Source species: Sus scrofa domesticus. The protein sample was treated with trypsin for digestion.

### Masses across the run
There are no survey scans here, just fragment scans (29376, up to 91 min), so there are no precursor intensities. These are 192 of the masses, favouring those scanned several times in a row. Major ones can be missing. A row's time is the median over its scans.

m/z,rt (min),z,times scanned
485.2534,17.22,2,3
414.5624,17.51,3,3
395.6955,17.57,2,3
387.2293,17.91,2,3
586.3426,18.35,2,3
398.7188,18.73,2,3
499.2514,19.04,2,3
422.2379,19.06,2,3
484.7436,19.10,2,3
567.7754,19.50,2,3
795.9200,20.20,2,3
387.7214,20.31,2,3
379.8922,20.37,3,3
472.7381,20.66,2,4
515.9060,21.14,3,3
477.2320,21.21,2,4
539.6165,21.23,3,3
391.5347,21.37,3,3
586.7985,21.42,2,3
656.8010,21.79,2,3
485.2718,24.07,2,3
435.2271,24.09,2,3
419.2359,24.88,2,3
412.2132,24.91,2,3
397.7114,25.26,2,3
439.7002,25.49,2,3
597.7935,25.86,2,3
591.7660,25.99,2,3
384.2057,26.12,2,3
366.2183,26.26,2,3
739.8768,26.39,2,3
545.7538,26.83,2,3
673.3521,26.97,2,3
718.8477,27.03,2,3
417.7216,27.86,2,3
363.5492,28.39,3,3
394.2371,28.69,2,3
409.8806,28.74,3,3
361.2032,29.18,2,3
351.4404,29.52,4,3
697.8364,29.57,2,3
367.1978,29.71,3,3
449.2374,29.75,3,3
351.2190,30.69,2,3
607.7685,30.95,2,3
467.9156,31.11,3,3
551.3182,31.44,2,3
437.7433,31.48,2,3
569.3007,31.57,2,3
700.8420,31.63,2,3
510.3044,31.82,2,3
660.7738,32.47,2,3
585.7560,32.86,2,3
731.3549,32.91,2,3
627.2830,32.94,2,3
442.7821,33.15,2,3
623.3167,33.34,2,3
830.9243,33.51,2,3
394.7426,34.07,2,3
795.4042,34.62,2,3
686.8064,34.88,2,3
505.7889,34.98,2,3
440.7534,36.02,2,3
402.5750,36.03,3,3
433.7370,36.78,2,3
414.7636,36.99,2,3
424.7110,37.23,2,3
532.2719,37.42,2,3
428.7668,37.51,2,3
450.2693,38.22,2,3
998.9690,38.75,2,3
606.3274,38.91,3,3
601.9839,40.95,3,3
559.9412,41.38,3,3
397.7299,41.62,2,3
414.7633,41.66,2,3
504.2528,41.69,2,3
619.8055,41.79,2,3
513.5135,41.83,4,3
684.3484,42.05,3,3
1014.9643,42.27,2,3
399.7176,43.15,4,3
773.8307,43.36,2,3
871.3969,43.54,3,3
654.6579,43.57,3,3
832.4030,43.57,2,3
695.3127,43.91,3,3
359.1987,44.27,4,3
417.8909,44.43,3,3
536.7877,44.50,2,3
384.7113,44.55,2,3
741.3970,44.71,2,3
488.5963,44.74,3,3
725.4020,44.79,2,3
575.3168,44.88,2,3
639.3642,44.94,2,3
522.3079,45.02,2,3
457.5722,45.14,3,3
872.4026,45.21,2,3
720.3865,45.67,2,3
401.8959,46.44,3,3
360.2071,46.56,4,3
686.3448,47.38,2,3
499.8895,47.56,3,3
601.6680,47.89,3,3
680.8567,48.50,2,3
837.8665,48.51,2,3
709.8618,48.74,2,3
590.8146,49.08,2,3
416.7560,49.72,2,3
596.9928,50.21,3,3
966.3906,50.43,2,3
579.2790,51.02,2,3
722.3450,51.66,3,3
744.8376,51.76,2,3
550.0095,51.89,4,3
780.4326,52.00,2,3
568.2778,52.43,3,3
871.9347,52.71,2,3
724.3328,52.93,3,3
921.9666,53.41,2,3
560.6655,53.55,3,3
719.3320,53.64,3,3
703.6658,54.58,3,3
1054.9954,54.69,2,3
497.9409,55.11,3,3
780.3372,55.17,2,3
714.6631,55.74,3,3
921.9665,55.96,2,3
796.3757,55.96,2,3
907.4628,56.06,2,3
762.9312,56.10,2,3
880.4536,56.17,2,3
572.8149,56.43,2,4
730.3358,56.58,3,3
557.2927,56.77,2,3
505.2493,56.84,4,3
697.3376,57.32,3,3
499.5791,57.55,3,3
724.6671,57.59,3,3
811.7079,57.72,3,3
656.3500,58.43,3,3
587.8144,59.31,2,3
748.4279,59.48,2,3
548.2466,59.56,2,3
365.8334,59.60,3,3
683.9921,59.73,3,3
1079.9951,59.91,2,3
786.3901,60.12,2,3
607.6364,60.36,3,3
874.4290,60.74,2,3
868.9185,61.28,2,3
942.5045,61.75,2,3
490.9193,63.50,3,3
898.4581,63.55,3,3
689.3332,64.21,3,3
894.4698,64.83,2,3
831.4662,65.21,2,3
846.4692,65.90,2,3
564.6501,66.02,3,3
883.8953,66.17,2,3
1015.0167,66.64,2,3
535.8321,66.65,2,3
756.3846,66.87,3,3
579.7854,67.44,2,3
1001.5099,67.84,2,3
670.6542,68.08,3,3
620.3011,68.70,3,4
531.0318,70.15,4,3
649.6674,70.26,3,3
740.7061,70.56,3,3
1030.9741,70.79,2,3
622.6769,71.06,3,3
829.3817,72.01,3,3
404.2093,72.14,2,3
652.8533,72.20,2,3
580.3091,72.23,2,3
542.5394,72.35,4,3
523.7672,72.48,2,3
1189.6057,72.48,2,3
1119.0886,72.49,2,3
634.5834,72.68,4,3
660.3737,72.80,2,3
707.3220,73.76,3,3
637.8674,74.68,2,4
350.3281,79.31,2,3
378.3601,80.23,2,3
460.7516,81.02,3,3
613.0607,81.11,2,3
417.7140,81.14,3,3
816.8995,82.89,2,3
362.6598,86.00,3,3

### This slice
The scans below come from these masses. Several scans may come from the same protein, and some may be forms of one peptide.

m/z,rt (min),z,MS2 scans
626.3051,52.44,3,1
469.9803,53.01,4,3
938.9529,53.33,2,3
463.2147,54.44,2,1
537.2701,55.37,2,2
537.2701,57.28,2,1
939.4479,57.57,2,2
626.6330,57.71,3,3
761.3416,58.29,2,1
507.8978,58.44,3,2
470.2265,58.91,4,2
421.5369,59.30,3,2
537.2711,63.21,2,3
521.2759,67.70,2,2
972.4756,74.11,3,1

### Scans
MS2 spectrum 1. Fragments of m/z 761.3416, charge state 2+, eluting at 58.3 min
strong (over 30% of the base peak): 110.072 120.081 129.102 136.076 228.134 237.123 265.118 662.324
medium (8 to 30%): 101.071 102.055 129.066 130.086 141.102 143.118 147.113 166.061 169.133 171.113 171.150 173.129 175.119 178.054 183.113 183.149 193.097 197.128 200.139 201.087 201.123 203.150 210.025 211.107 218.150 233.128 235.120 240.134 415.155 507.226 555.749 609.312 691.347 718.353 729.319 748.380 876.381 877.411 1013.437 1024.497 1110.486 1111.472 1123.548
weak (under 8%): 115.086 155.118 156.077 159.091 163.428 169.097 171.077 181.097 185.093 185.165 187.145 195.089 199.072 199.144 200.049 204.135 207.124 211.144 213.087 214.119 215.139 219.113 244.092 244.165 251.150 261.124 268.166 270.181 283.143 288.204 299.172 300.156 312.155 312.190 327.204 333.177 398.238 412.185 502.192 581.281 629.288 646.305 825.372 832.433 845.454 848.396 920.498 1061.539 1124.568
Hits:
1. TYFPHFNLSHGSD [99%]
From: Hemoglobin subunit alpha (HBA, P01965) (or a close relative)
Peaks accounted for: y4 = 415.16 | y5 = 502.19 | y7 = 729.32 | y8 = 876.38 | y9 = 1013.44 | y9++ = 507.23 | y10 = 1110.49 | y10++ = 555.75 | y11++ = 629.29 | b2 = 265.12 | b3 = 412.19 | b5 = 646.31 | a2 = 237.12 | int PHFNL = 609.31 | imm(H) = 110.07 | imm(F) = 120.08 | imm(Y) = 136.08

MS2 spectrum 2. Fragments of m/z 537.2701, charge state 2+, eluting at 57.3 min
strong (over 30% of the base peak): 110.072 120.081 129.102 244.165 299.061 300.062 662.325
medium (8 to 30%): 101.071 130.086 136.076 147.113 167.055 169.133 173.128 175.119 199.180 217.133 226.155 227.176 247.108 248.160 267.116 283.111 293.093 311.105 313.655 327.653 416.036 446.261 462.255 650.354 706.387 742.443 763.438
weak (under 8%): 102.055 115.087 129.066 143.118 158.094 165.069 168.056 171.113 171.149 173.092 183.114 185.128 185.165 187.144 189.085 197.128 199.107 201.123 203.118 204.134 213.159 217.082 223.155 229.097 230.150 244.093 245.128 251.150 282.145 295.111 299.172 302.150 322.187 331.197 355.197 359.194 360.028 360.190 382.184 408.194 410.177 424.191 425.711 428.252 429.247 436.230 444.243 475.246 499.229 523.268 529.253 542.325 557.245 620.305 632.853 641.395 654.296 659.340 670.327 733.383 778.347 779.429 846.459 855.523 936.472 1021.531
Hits: not identified

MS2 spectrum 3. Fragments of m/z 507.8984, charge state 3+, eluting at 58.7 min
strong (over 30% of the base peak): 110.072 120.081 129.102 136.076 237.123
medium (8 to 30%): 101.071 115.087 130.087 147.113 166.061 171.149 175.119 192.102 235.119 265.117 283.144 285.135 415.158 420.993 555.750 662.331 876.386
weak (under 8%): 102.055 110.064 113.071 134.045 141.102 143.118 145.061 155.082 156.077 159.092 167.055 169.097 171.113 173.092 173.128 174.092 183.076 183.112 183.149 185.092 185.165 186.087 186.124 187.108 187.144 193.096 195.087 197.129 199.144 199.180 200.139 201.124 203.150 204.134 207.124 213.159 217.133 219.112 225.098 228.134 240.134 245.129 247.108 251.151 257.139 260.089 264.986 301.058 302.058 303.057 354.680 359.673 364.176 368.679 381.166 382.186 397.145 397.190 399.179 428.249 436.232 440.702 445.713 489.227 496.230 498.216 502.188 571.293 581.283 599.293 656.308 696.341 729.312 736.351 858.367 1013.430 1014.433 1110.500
Same neutral mass as scan 1, in a different charge state and at about the same time. The peaks in common include that scan's b2, y4, y5, y7, y8, y9, y10 and y10++.
Hits:
1. TYFPHFNLSHGSD [90%]
From: Hemoglobin subunit alpha (HBA, P01965) (or a close relative)
Peaks accounted for: y1 = 134.05 | y4 = 415.16 | y5 = 502.19 | y7 = 729.31 | y8 = 876.39 | y9 = 1013.43 | y10 = 1110.50 | y10++ = 555.75 | b2 = 265.12 | b6++ = 397.19 | y3-H2O = 260.09 | y4-H2O = 397.15 | y8-H2O = 858.37 | y9-H2O++ = 498.22 | b2-H2O = 247.11 | a2 = 237.12 | int GS = 145.06 | int LS-CO = 173.13 | int LS-H2O = 183.11 | int HG = 195.09 | int NL-CO = 200.14 | int LS = 201.12 | int PH-CO = 207.12 | int FP-CO = 217.13 | int SH = 225.10 | int NL = 228.13 | int PH = 235.12 | int FP = 245.13 | int HF-CO = 257.14 | int HF = 285.14 | int FPH = 382.19 | int HFN = 399.18 | int PHFN = 496.23 | int PHFNLS = 696.34 | imm(H) = 110.07 | imm(F) = 120.08 | imm(Y) = 136.08 | y9 M+1 = 1014.43

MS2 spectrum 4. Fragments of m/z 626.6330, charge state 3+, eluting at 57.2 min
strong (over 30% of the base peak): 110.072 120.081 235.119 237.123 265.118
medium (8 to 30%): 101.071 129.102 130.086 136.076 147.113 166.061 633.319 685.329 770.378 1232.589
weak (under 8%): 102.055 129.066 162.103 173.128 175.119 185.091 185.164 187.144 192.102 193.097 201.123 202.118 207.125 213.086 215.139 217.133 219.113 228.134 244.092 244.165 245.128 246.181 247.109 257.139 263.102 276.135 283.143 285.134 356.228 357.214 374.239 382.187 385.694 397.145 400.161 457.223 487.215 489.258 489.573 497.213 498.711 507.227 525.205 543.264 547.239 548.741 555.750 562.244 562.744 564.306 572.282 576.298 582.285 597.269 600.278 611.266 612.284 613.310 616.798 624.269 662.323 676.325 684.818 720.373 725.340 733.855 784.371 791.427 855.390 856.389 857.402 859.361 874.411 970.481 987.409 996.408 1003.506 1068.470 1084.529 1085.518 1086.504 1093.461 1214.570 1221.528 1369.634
Compared with scan 3, this peptide measures about 356.20 Da heavier. The peaks in common include scan 3's b2. Shifted by that mass, divided by the ion's charge: that scan's y7 to 1085.52 (y10 here), y8 to 1232.59 (y11 here), y9 to 1369.63 (y12 here), y10++ to 733.86 (y13++ here).
Hits:
1. TYFPHFN(+0.98)LSHGSDQVK [98%]
From: Hemoglobin subunit alpha (HBA, P01965) (or a close relative)
Peaks accounted for: y1 = 147.11 | y2 = 246.18 | y3 = 374.24 | y5 = 576.30 | y6 = 633.32 | y7 = 770.38 | y7++ = 385.69 | y8 = 857.40 | y10 = 1085.52 | y10++ = 543.26 | y11 = 1232.59 | y11++ = 616.80 | y12 = 1369.63 | y12++ = 685.33 | y13++ = 733.86 | y13+++ = 489.57 | b2 = 265.12 | y1-H2O = 129.10 | y1-NH3 = 130.09 | y3-H2O = 356.23 | y3-NH3 = 357.21 | y11-H2O = 1214.57 | y12-H2O++ = 676.33 | y13-NH3++ = 725.34 | b2-H2O = 247.11 | a2 = 237.12 | int LS-CO = 173.13 | int LS = 201.12 | int PH-CO = 207.13 | int FP-CO = 217.13 | int QV = 228.13 | int PH = 235.12 | int DQ = 244.09 | int FP = 245.13 | int HF-CO = 257.14 | int FN(+0.98) = 263.10 | int HF = 285.13 | int FPH = 382.19 | int HGSD = 397.15 | int HFN(+0.98) = 400.16 | int PHFN(+0.98) = 497.21 | imm(Q) = 101.07 | imm(H) = 110.07 | imm(F) = 120.08 | imm(Y) = 136.08

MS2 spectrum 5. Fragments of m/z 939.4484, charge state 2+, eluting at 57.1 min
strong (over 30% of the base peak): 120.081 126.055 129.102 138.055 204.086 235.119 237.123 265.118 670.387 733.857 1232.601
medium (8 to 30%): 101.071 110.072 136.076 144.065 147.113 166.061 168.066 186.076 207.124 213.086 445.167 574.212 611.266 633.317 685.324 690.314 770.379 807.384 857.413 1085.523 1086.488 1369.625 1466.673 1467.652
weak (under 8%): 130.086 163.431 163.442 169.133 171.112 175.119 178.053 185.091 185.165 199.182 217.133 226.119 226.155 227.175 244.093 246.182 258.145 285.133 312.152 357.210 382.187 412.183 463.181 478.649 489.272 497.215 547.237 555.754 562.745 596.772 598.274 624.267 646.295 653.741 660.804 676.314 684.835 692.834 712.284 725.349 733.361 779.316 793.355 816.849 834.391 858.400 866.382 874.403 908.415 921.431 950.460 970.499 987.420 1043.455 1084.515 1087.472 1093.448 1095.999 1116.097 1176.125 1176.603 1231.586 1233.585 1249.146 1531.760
The same neutral mass as scan 4, in a different charge state and at about the same time. The peaks in common include that scan's y6, y7, y8, y10, y11, y12, y12++ and y13++.
Hits:
1. TYFPHFN(+0.98)LSHGSDQVK [99%]
From: Hemoglobin subunit alpha (HBA, P01965) (or a close relative)
Peaks accounted for: y1 = 147.11 | y2 = 246.18 | y4 = 489.27 | y6 = 633.32 | y7 = 770.38 | y8 = 857.41 | y9 = 970.50 | y10 = 1085.52 | y11 = 1232.60 | y12 = 1369.63 | y12++ = 685.32 | y13 = 1466.67 | y13++ = 733.86 | y14++ = 807.38 | b2 = 265.12 | b3 = 412.18 | b5 = 646.30 | b6 = 793.36 | b14++ = 816.85 | b15++ = 866.38 | y1-H2O = 129.10 | y1-NH3 = 130.09 | y3-NH3 = 357.21 | y12-H2O++ = 676.31 | y13-NH3++ = 725.35 | a2 = 237.12 | int PH-CO = 207.12 | int PH = 235.12 | int DQ = 244.09 | int HF = 285.13 | int FPH = 382.19 | int PHFN(+0.98) = 497.22 | imm(Q) = 101.07 | imm(H) = 110.07 | imm(F) = 120.08 | imm(Y) = 136.08

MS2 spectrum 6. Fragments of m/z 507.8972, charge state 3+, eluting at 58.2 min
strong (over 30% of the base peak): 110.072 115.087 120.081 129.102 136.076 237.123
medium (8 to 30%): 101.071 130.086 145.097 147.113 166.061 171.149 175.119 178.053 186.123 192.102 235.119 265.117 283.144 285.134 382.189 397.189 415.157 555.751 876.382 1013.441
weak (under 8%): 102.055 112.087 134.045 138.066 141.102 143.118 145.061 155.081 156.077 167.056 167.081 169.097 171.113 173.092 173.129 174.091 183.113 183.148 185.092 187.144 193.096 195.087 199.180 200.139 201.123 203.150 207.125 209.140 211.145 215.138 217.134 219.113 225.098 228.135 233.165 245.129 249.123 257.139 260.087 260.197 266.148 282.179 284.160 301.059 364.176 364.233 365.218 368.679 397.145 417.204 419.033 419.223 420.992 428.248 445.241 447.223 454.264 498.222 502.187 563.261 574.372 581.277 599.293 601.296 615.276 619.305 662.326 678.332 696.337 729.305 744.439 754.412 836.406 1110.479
Same neutral mass as scan 1, in a different charge state and at about the same time. Recurring here: scan 1's b2, y4, y5, y7, y8, y9, y10 and y10++.
Hits:
1. TYFPHFNLSHGSD [98%]
From: Hemoglobin subunit alpha (HBA, P01965) (or a close relative)
Peaks accounted for: y1 = 134.05 | y4 = 415.16 | y5 = 502.19 | y6 = 615.28 | y7 = 729.31 | y8 = 876.38 | y9 = 1013.44 | y10 = 1110.48 | y10++ = 555.75 | b2 = 265.12 | b6++ = 397.19 | y3-H2O = 260.09 | y4-H2O = 397.15 | y9-H2O++ = 498.22 | a2 = 237.12 | int GS = 145.06 | int LS-CO = 173.13 | int LS-H2O = 183.11 | int HG = 195.09 | int NL-CO = 200.14 | int LS = 201.12 | int PH-CO = 207.13 | int FP-CO = 217.13 | int SH = 225.10 | int NL = 228.14 | int PH = 235.12 | int FP = 245.13 | int HF-CO = 257.14 | int HF = 285.13 | int FPH = 382.19 | imm(H) = 110.07 | imm(F) = 120.08 | imm(Y) = 136.08

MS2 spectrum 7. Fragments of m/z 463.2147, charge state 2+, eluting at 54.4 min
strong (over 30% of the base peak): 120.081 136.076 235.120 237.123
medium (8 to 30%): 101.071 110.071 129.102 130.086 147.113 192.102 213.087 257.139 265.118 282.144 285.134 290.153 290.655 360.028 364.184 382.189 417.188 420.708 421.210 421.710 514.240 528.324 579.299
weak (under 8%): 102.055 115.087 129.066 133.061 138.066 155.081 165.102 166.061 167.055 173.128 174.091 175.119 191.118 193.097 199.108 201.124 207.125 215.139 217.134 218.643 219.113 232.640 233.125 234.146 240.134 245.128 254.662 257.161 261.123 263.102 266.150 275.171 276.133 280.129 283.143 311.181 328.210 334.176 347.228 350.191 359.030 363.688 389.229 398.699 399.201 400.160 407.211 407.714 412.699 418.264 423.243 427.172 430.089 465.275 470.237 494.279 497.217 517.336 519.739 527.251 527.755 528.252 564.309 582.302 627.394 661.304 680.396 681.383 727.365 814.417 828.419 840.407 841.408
Compared with scan 1, this peptide measures about 596.25 Da lighter. Recurring here: scan 1's b2. Shifted by that mass: scan 1's y7 to 133.06 (y1 here), y8 to 280.13 (y2 here), y9 to 417.19 (y3 here), y10 to 514.24 (y4 here).
Hits:
1. TYFPHFN [70%]
2. anything else [30%]
From: Hemoglobin subunit alpha (HBA, P01965) (or a close relative), if the peptide is right
Peaks accounted for: y1 = 133.06 | y2 = 280.13 | y3 = 417.19 | y4 = 514.24 | y5 = 661.30 | b2 = 265.12 | y2-NH3 = 263.10 | y3-NH3 = 400.16 | y4-NH3 = 497.22 | a2 = 237.12 | int FPH = 382.19 | imm(H) = 110.07 | imm(F) = 120.08 | imm(Y) = 136.08

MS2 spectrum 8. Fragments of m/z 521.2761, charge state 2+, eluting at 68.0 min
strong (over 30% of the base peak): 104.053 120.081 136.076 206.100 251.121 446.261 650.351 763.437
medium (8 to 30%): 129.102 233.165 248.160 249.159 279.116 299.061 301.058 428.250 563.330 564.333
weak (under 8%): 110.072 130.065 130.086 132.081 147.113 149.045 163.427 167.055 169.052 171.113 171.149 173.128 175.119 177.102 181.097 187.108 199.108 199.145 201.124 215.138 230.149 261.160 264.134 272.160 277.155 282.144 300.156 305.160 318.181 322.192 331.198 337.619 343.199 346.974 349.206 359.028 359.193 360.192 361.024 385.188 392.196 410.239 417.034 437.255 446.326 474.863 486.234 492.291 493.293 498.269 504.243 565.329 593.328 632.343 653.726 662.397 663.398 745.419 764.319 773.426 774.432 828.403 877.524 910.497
Hits:
1. MFLGFPTTK [99%]
From: Hemoglobin subunit alpha (HBA, P01965) (or a close relative)
Peaks accounted for: y1 = 147.11 | y2 = 248.16 | y3 = 349.21 | y4 = 446.26 | y5 = 593.33 | y6 = 650.35 | y7 = 763.44 | y8 = 910.50 | b2 = 279.12 | b3 = 392.20 | y1-H2O = 129.10 | y1-NH3 = 130.09 | y2-H2O = 230.15 | y3-H2O = 331.20 | y4-H2O = 428.25 | y6-H2O = 632.34 | y7-H2O = 745.42 | a2 = 251.12 | int LG = 171.11 | int PT-H2O = 181.10 | int PT = 199.11 | int FL-CO = 233.17 | int FL = 261.16 | int PTT-H2O = 282.14 | int PTT = 300.16 | int FLG = 318.18 | imm(M) = 104.05 | imm(F) = 120.08

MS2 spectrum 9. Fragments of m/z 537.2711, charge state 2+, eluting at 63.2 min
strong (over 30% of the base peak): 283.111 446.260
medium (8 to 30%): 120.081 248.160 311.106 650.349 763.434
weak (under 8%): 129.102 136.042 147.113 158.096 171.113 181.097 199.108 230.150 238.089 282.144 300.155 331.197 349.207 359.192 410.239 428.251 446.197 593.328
Relative to scan 8, this peptide measures about 31.99 Da heavier. The peaks in common include that scan's y1, y2, y3, y4, y5, y6 and y7. Shifted by that mass: that scan's b2 to 311.11.
Hits:
1. M(+31.99)FLGFPTTK [85%]
2. anything else [15%]
From: Hemoglobin subunit alpha (HBA, P01965) (or a close relative)
Peaks accounted for: y1 = 147.11 | y2 = 248.16 | y3 = 349.21 | y4 = 446.26 | y5 = 593.33 | y6 = 650.35 | y7 = 763.43 | b2 = 311.11 | y1-H2O = 129.10 | y2-H2O = 230.15 | y3-H2O = 331.20 | y4-H2O = 428.25 | a1 = 136.04 | a2 = 283.11 | int LG = 171.11 | int PT-H2O = 181.10 | int PT = 199.11 | int PTT-H2O = 282.14 | int PTT = 300.16 | imm(F) = 120.08

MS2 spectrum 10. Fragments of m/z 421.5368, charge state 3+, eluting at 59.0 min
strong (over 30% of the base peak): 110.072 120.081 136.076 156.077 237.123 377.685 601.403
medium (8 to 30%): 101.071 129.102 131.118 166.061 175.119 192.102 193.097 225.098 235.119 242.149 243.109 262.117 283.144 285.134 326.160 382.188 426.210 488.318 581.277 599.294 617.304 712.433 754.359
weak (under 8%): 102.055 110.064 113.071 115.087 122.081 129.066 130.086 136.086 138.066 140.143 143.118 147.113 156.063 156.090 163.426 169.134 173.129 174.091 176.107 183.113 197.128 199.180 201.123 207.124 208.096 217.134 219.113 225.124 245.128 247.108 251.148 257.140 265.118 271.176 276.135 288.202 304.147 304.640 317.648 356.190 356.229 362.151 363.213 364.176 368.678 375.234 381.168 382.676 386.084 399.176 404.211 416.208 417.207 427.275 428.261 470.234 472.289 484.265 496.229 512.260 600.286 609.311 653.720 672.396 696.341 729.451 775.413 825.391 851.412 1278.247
Relative to scan 1, the neutral mass is about 259.08 Da lighter. Shared peaks include scan 1's b2. Moved by the same mass: that scan's y4 to 156.08 (y1 here), y5 to 243.11 (y2 here), y7 to 470.23 (y4 here), y8 to 617.30 (y5 here), y9 to 754.36 (y6 here).
Hits:
1. TYFPHFNLSH [99%]
From: Hemoglobin subunit alpha (HBA, P01965) (or a close relative)
Peaks accounted for: y1 = 156.08 | y2 = 243.11 | y3 = 356.19 | y4 = 470.23 | y5 = 617.30 | y6 = 754.36 | y6++ = 377.69 | y7 = 851.41 | y7++ = 426.21 | y9++ = 581.28 | b2 = 265.12 | y1-H2O = 138.07 | y2-H2O = 225.10 | y5-H2O = 599.29 | y6-H2O++ = 368.68 | y7-H2O++ = 417.21 | b2-H2O = 247.11 | a2 = 237.12 | int LS-CO = 173.13 | int LS-H2O = 183.11 | int LS = 201.12 | int PH-CO = 207.12 | int FP-CO = 217.13 | int PH = 235.12 | int FP = 245.13 | int HF-CO = 257.14 | int FN = 262.12 | int HF = 285.13 | int FPH = 382.19 | int HFN = 399.18 | int PHFN = 496.23 | int HFNL = 512.26 | int PHFNL = 609.31 | int PHFNLS = 696.34 | imm(H) = 110.07 | imm(F) = 120.08 | imm(Y) = 136.08

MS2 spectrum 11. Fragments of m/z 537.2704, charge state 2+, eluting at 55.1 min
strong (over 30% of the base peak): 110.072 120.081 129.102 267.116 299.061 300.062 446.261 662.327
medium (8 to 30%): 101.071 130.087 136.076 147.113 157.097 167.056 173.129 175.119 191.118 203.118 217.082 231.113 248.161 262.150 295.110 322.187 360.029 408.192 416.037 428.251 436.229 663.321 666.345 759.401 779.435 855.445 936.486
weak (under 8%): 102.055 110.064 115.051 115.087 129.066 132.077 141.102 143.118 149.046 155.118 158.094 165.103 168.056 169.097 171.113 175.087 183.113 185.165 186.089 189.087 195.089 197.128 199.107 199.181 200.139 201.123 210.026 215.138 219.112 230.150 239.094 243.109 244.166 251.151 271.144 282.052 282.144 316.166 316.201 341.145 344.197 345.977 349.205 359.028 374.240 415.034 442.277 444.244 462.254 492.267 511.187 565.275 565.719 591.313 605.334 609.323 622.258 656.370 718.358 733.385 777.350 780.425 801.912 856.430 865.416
Against scan 8, this peptide measures about 31.99 Da heavier. Shared peaks include that scan's y1, y2 and y3.
Hits:
1. M(+15.99)FLGFP(+15.99)TTK [65%]
2. anything else [35%]
From: Hemoglobin subunit alpha (HBA, P01965) (or a close relative), if the peptide is right
Peaks accounted for: y1 = 147.11 | y2 = 248.16 | y3 = 349.21 | y4 = 462.25 | y5 = 609.32 | y6 = 666.35 | y7 = 779.44 | b2 = 295.11 | b3 = 408.19 | y1-H2O = 129.10 | y1-NH3 = 130.09 | y2-H2O = 230.15 | y4-H2O = 444.24 | y5-H2O = 591.31 | b2-CH4SO = 231.11 | b3-CH4SO = 344.20 | a2 = 267.12 | imm(F) = 120.08

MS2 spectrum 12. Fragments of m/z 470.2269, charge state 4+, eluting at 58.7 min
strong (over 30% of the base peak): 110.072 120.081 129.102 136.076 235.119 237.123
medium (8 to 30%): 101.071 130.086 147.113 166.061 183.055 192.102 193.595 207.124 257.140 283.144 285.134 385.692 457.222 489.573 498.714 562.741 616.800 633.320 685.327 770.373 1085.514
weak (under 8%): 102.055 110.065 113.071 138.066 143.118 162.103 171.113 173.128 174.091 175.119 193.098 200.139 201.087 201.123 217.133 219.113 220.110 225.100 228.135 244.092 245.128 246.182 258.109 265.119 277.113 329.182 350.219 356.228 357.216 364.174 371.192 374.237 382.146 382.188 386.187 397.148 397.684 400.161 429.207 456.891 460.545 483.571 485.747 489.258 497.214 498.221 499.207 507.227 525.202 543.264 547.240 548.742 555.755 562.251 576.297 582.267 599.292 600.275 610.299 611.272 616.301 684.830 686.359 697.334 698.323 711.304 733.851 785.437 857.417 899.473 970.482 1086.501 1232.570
The same neutral mass as scan 4, at another charge. Shared peaks include scan 4's y8, y10, y10++, y11, y11++, y12++, y13++ and y13+++.
Hits:
1. TYFPHFN(+0.98)LSHGSDQVK [99%]
From: Hemoglobin subunit alpha (HBA, P01965) (or a close relative)
Peaks accounted for: y1 = 147.11 | y2 = 246.18 | y3 = 374.24 | y4 = 489.26 | y5 = 576.30 | y6 = 633.32 | y7 = 770.37 | y7++ = 385.69 | y8 = 857.42 | y8++ = 429.21 | y9 = 970.48 | y9++ = 485.75 | y10 = 1085.51 | y10++ = 543.26 | y11 = 1232.57 | y11++ = 616.80 | y12++ = 685.33 | y12+++ = 457.22 | y13++ = 733.85 | y13+++ = 489.57 | b2 = 265.12 | y1-H2O = 129.10 | y1-NH3 = 130.09 | y3-H2O = 356.23 | y3-NH3 = 357.22 | y6-NH3 = 616.30 | a2 = 237.12 | int LS-CO = 173.13 | int QV-CO = 200.14 | int LS = 201.12 | int PH-CO = 207.12 | int FP-CO = 217.13 | int SH = 225.10 | int QV = 228.14 | int PH = 235.12 | int DQ = 244.09 | int FP = 245.13 | int HF-CO = 257.14 | int HF = 285.13 | int FPH = 382.19 | int HGSD = 397.15 | int HFN(+0.98) = 400.16 | int PHFN(+0.98) = 497.21 | int PHFN(+0.98)L = 610.30 | imm(Q) = 101.07 | imm(H) = 110.07 | imm(F) = 120.08 | imm(Y) = 136.08

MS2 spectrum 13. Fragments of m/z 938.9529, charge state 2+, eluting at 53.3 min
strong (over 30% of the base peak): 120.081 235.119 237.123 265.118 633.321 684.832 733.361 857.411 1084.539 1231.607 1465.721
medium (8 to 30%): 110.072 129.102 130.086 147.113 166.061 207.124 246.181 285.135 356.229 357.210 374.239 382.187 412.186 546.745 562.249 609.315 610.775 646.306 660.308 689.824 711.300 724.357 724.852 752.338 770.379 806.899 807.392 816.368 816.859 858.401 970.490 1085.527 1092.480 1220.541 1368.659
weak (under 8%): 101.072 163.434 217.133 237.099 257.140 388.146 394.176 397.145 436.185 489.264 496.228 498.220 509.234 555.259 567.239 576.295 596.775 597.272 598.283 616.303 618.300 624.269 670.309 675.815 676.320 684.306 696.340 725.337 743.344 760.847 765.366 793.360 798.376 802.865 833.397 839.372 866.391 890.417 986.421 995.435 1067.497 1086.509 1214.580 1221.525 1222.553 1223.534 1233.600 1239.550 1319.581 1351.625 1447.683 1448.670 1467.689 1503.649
Compared with scan 4, the neutral mass is about 0.99 Da lighter. The peaks in common include scan 4's b2, y1, y2, y3, y5, y6, y7 and y8. Moved by the same mass, divided by the ion's charge: scan 4's y10 to 1084.54, y11 to 1231.61, y11++ to 616.30, y12 to 1368.66, y12++ to 684.83.
Hits:
1. TYFPHFNLSHGSDQVK [99%]
From: Hemoglobin subunit alpha (HBA, P01965) (or a close relative)
Peaks accounted for: y1 = 147.11 | y2 = 246.18 | y3 = 374.24 | y4 = 489.26 | y5 = 576.30 | y6 = 633.32 | y7 = 770.38 | y8 = 857.41 | y9 = 970.49 | y10 = 1084.54 | y11 = 1231.61 | y11++ = 616.30 | y12 = 1368.66 | y12++ = 684.83 | y13 = 1465.72 | y13++ = 733.36 | y14++ = 806.90 | b2 = 265.12 | b3 = 412.19 | b4 = 509.23 | b5 = 646.31 | b6 = 793.36 | b13 = 1503.65 | b13++ = 752.34 | b14++ = 816.37 | y1-H2O = 129.10 | y1-NH3 = 130.09 | y3-H2O = 356.23 | y3-NH3 = 357.21 | y10-NH3 = 1067.50 | y11-NH3 = 1214.58 | y12-NH3 = 1351.63 | y12-NH3++ = 676.32 | y13-H2O = 1447.68 | y13-NH3 = 1448.67 | y13-H2O++ = 724.36 | y13-NH3++ = 724.85 | y14-NH3++ = 798.38 | b3-H2O = 394.18 | b13-H2O++ = 743.34 | a2 = 237.12 | a5 = 618.30 | a6 = 765.37 | int PH-CO = 207.12 | int PH = 235.12 | int HF-CO = 257.14 | int HF = 285.14 | int FPH = 382.19 | int GSDQ = 388.15 | int HGSD = 397.15 | int PHFN = 496.23 | int PHFNL = 609.32 | int PHFNLS = 696.34 | imm(Q) = 101.07 | imm(H) = 110.07 | imm(F) = 120.08

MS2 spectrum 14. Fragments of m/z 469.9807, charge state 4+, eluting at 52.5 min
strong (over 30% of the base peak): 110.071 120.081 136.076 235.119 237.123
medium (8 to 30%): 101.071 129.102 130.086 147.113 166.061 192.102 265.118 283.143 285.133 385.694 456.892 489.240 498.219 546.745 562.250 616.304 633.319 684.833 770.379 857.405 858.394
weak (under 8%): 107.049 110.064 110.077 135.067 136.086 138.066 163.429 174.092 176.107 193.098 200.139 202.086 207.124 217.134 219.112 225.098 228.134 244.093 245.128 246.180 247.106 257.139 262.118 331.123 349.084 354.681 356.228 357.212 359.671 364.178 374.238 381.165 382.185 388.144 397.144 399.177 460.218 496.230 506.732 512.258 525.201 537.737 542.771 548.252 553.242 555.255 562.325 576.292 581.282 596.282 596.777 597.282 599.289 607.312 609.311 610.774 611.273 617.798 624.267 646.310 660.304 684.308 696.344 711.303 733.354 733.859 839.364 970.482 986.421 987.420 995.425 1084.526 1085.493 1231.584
The same neutral mass as scan 13, in a different charge state. Recurring here: scan 13's y7, y8, y9, y10, y11, y11++, y12++ and y13++.
Hits:
1. TYFPHFNLSHGSDQVK [99%]
From: Hemoglobin subunit alpha (HBA, P01965) (or a close relative)
Peaks accounted for: y1 = 147.11 | y2 = 246.18 | y3 = 374.24 | y5 = 576.29 | y6 = 633.32 | y7 = 770.38 | y7++ = 385.69 | y8 = 857.41 | y9 = 970.48 | y10 = 1084.53 | y10++ = 542.77 | y11 = 1231.58 | y11++ = 616.30 | y12++ = 684.83 | y12+++ = 456.89 | y13++ = 733.35 | y13+++ = 489.24 | b2 = 265.12 | b5 = 646.31 | y1-H2O = 129.10 | y1-NH3 = 130.09 | y3-H2O = 356.23 | y3-NH3 = 357.21 | y11-H2O++ = 607.31 | b2-H2O = 247.11 | a2 = 237.12 | int NL-CO = 200.14 | int PH-CO = 207.12 | int FP-CO = 217.13 | int SH = 225.10 | int NL = 228.13 | int PH = 235.12 | int DQ = 244.09 | int FP = 245.13 | int HF-CO = 257.14 | int FN = 262.12 | int HF = 285.13 | int SDQ = 331.12 | int FPH = 382.19 | int GSDQ = 388.14 | int HGSD = 397.14 | int HFN = 399.18 | int PHFN = 496.23 | int HFNL = 512.26 | int PHFNL = 609.31 | int PHFNLS = 696.34 | imm(Q) = 101.07 | imm(H) = 110.07 | imm(F) = 120.08 | imm(Y) = 136.08 | y13++ M+1 = 733.86

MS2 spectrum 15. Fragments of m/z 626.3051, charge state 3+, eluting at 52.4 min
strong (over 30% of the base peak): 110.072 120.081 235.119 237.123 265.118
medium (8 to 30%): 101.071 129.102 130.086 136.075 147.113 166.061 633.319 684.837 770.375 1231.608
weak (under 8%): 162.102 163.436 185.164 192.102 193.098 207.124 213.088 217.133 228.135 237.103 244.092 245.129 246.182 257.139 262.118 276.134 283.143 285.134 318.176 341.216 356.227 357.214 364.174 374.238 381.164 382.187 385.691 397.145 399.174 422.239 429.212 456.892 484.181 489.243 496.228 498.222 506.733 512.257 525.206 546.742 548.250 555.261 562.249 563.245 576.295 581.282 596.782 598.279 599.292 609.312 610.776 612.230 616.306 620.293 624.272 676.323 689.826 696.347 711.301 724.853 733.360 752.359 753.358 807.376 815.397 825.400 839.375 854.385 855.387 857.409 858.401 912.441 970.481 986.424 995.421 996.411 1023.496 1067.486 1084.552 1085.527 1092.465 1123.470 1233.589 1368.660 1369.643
The same neutral mass as scan 14, at another charge and at about the same time. Recurring here: scan 14's y7++, y8, y9, y11, y11++, y12++, y13++ and y13+++.
Hits:
1. TYFPHFNLSHGSDQVK [99%]
From: Hemoglobin subunit alpha (HBA, P01965) (or a close relative)
Peaks accounted for: y1 = 147.11 | y2 = 246.18 | y3 = 374.24 | y5 = 576.30 | y6 = 633.32 | y7 = 770.38 | y7++ = 385.69 | y8 = 857.41 | y8++ = 429.21 | y9 = 970.48 | y10 = 1084.55 | y11 = 1231.61 | y11++ = 616.31 | y12 = 1368.66 | y12++ = 684.84 | y13++ = 733.36 | y13+++ = 489.24 | b2 = 265.12 | y1-H2O = 129.10 | y1-NH3 = 130.09 | y3-H2O = 356.23 | y3-NH3 = 357.21 | y7-H2O = 752.36 | y7-NH3 = 753.36 | y12-NH3++ = 676.32 | y13-NH3++ = 724.85 | a2 = 237.12 | p-H2O+++ = 620.29 | int PH-CO = 207.12 | int FP-CO = 217.13 | int NL = 228.14 | int PH = 235.12 | int DQ = 244.09 | int FP = 245.13 | int HF-CO = 257.14 | int FN = 262.12 | int HF = 285.13 | int FPH = 382.19 | int HGSD = 397.15 | int HFN = 399.17 | int PHFN = 496.23 | int HFNL = 512.26 | int PHFNL = 609.31 | int PHFNLS = 696.35 | imm(Q) = 101.07 | imm(H) = 110.07 | imm(F) = 120.08 | imm(Y) = 136.08

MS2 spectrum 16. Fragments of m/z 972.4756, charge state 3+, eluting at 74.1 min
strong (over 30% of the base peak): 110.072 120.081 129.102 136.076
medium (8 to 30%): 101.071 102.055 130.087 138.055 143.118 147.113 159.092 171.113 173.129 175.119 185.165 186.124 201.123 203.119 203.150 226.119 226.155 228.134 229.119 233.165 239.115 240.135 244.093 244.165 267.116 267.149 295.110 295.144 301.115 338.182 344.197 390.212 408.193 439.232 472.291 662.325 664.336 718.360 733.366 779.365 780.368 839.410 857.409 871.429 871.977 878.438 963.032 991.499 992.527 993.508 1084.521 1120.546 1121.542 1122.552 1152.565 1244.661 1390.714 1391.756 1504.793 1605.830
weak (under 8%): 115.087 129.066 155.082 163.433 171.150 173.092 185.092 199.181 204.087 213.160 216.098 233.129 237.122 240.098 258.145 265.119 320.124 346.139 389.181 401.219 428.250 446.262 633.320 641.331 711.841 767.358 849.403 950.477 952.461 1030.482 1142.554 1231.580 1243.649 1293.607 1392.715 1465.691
Against scan 14, this peptide measures about 1038.51 Da heavier. Recurring here: that scan's y1, y6, y8, y10 and y13++.
Hits:
1. M(+15.99)FLGFPTTKTYFPHFNLSHGSDQVK [90%]
From: Hemoglobin subunit alpha (HBA, P01965) (or a close relative)
Peaks accounted for: y1 = 147.11 | y6 = 633.32 | y8 = 857.41 | y10 = 1084.52 | y13 = 1465.69 | y13++ = 733.37 | y20++ = 1152.57 | b2 = 295.11 | b3 = 408.19 | y1-H2O = 129.10 | y1-NH3 = 130.09 | y8-H2O = 839.41 | b3-CH4SO = 344.20 | b4-CH4SO = 401.22 | b10-H2O = 1122.55 | a2 = 267.12 | int LSH = 338.18 | int PTTK = 428.25 | imm(Q) = 101.07 | imm(H) = 110.07 | imm(F) = 120.08 | imm(Y) = 136.08

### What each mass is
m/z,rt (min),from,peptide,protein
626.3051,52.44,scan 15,TYFPHFNLSHGSDQVK,HBA (or a close relative)
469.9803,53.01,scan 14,TYFPHFNLSHGSDQVK,HBA (or a close relative)
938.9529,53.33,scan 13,TYFPHFNLSHGSDQVK,HBA (or a close relative)
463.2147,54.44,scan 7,TYFPHFN (uncertain),"HBA (or a close relative), if the peptide is right"
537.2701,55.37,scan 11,M(+15.99)FLGFP(+15.99)TTK (uncertain),"HBA (or a close relative), if the peptide is right"
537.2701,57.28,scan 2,unlabelled,-
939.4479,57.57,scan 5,TYFPHFN(+0.98)LSHGSDQVK,HBA (or a close relative)
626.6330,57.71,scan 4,TYFPHFN(+0.98)LSHGSDQVK,HBA (or a close relative)
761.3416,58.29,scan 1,TYFPHFNLSHGSD,HBA (or a close relative)
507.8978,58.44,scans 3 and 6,TYFPHFNLSHGSD,HBA (or a close relative)
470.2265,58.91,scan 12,TYFPHFN(+0.98)LSHGSDQVK,HBA (or a close relative)
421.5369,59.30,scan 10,TYFPHFNLSH,HBA (or a close relative)
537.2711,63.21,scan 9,M(+31.99)FLGFPTTK,HBA (or a close relative)
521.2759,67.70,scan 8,MFLGFPTTK,HBA (or a close relative)
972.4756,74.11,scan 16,M(+15.99)FLGFPTTKTYFPHFNLSHGSDQVK,HBA (or a close relative)

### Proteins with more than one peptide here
- Scans 1, 3, 4, 5, 6, 8, 9, 10, 12, 13, 14, 15 and 16: 5 peptides of Hemoglobin subunit alpha (HBA, P01965). These scans cover residues 32-56 of its 141 residues. Scans 7 and 11 may belong here too.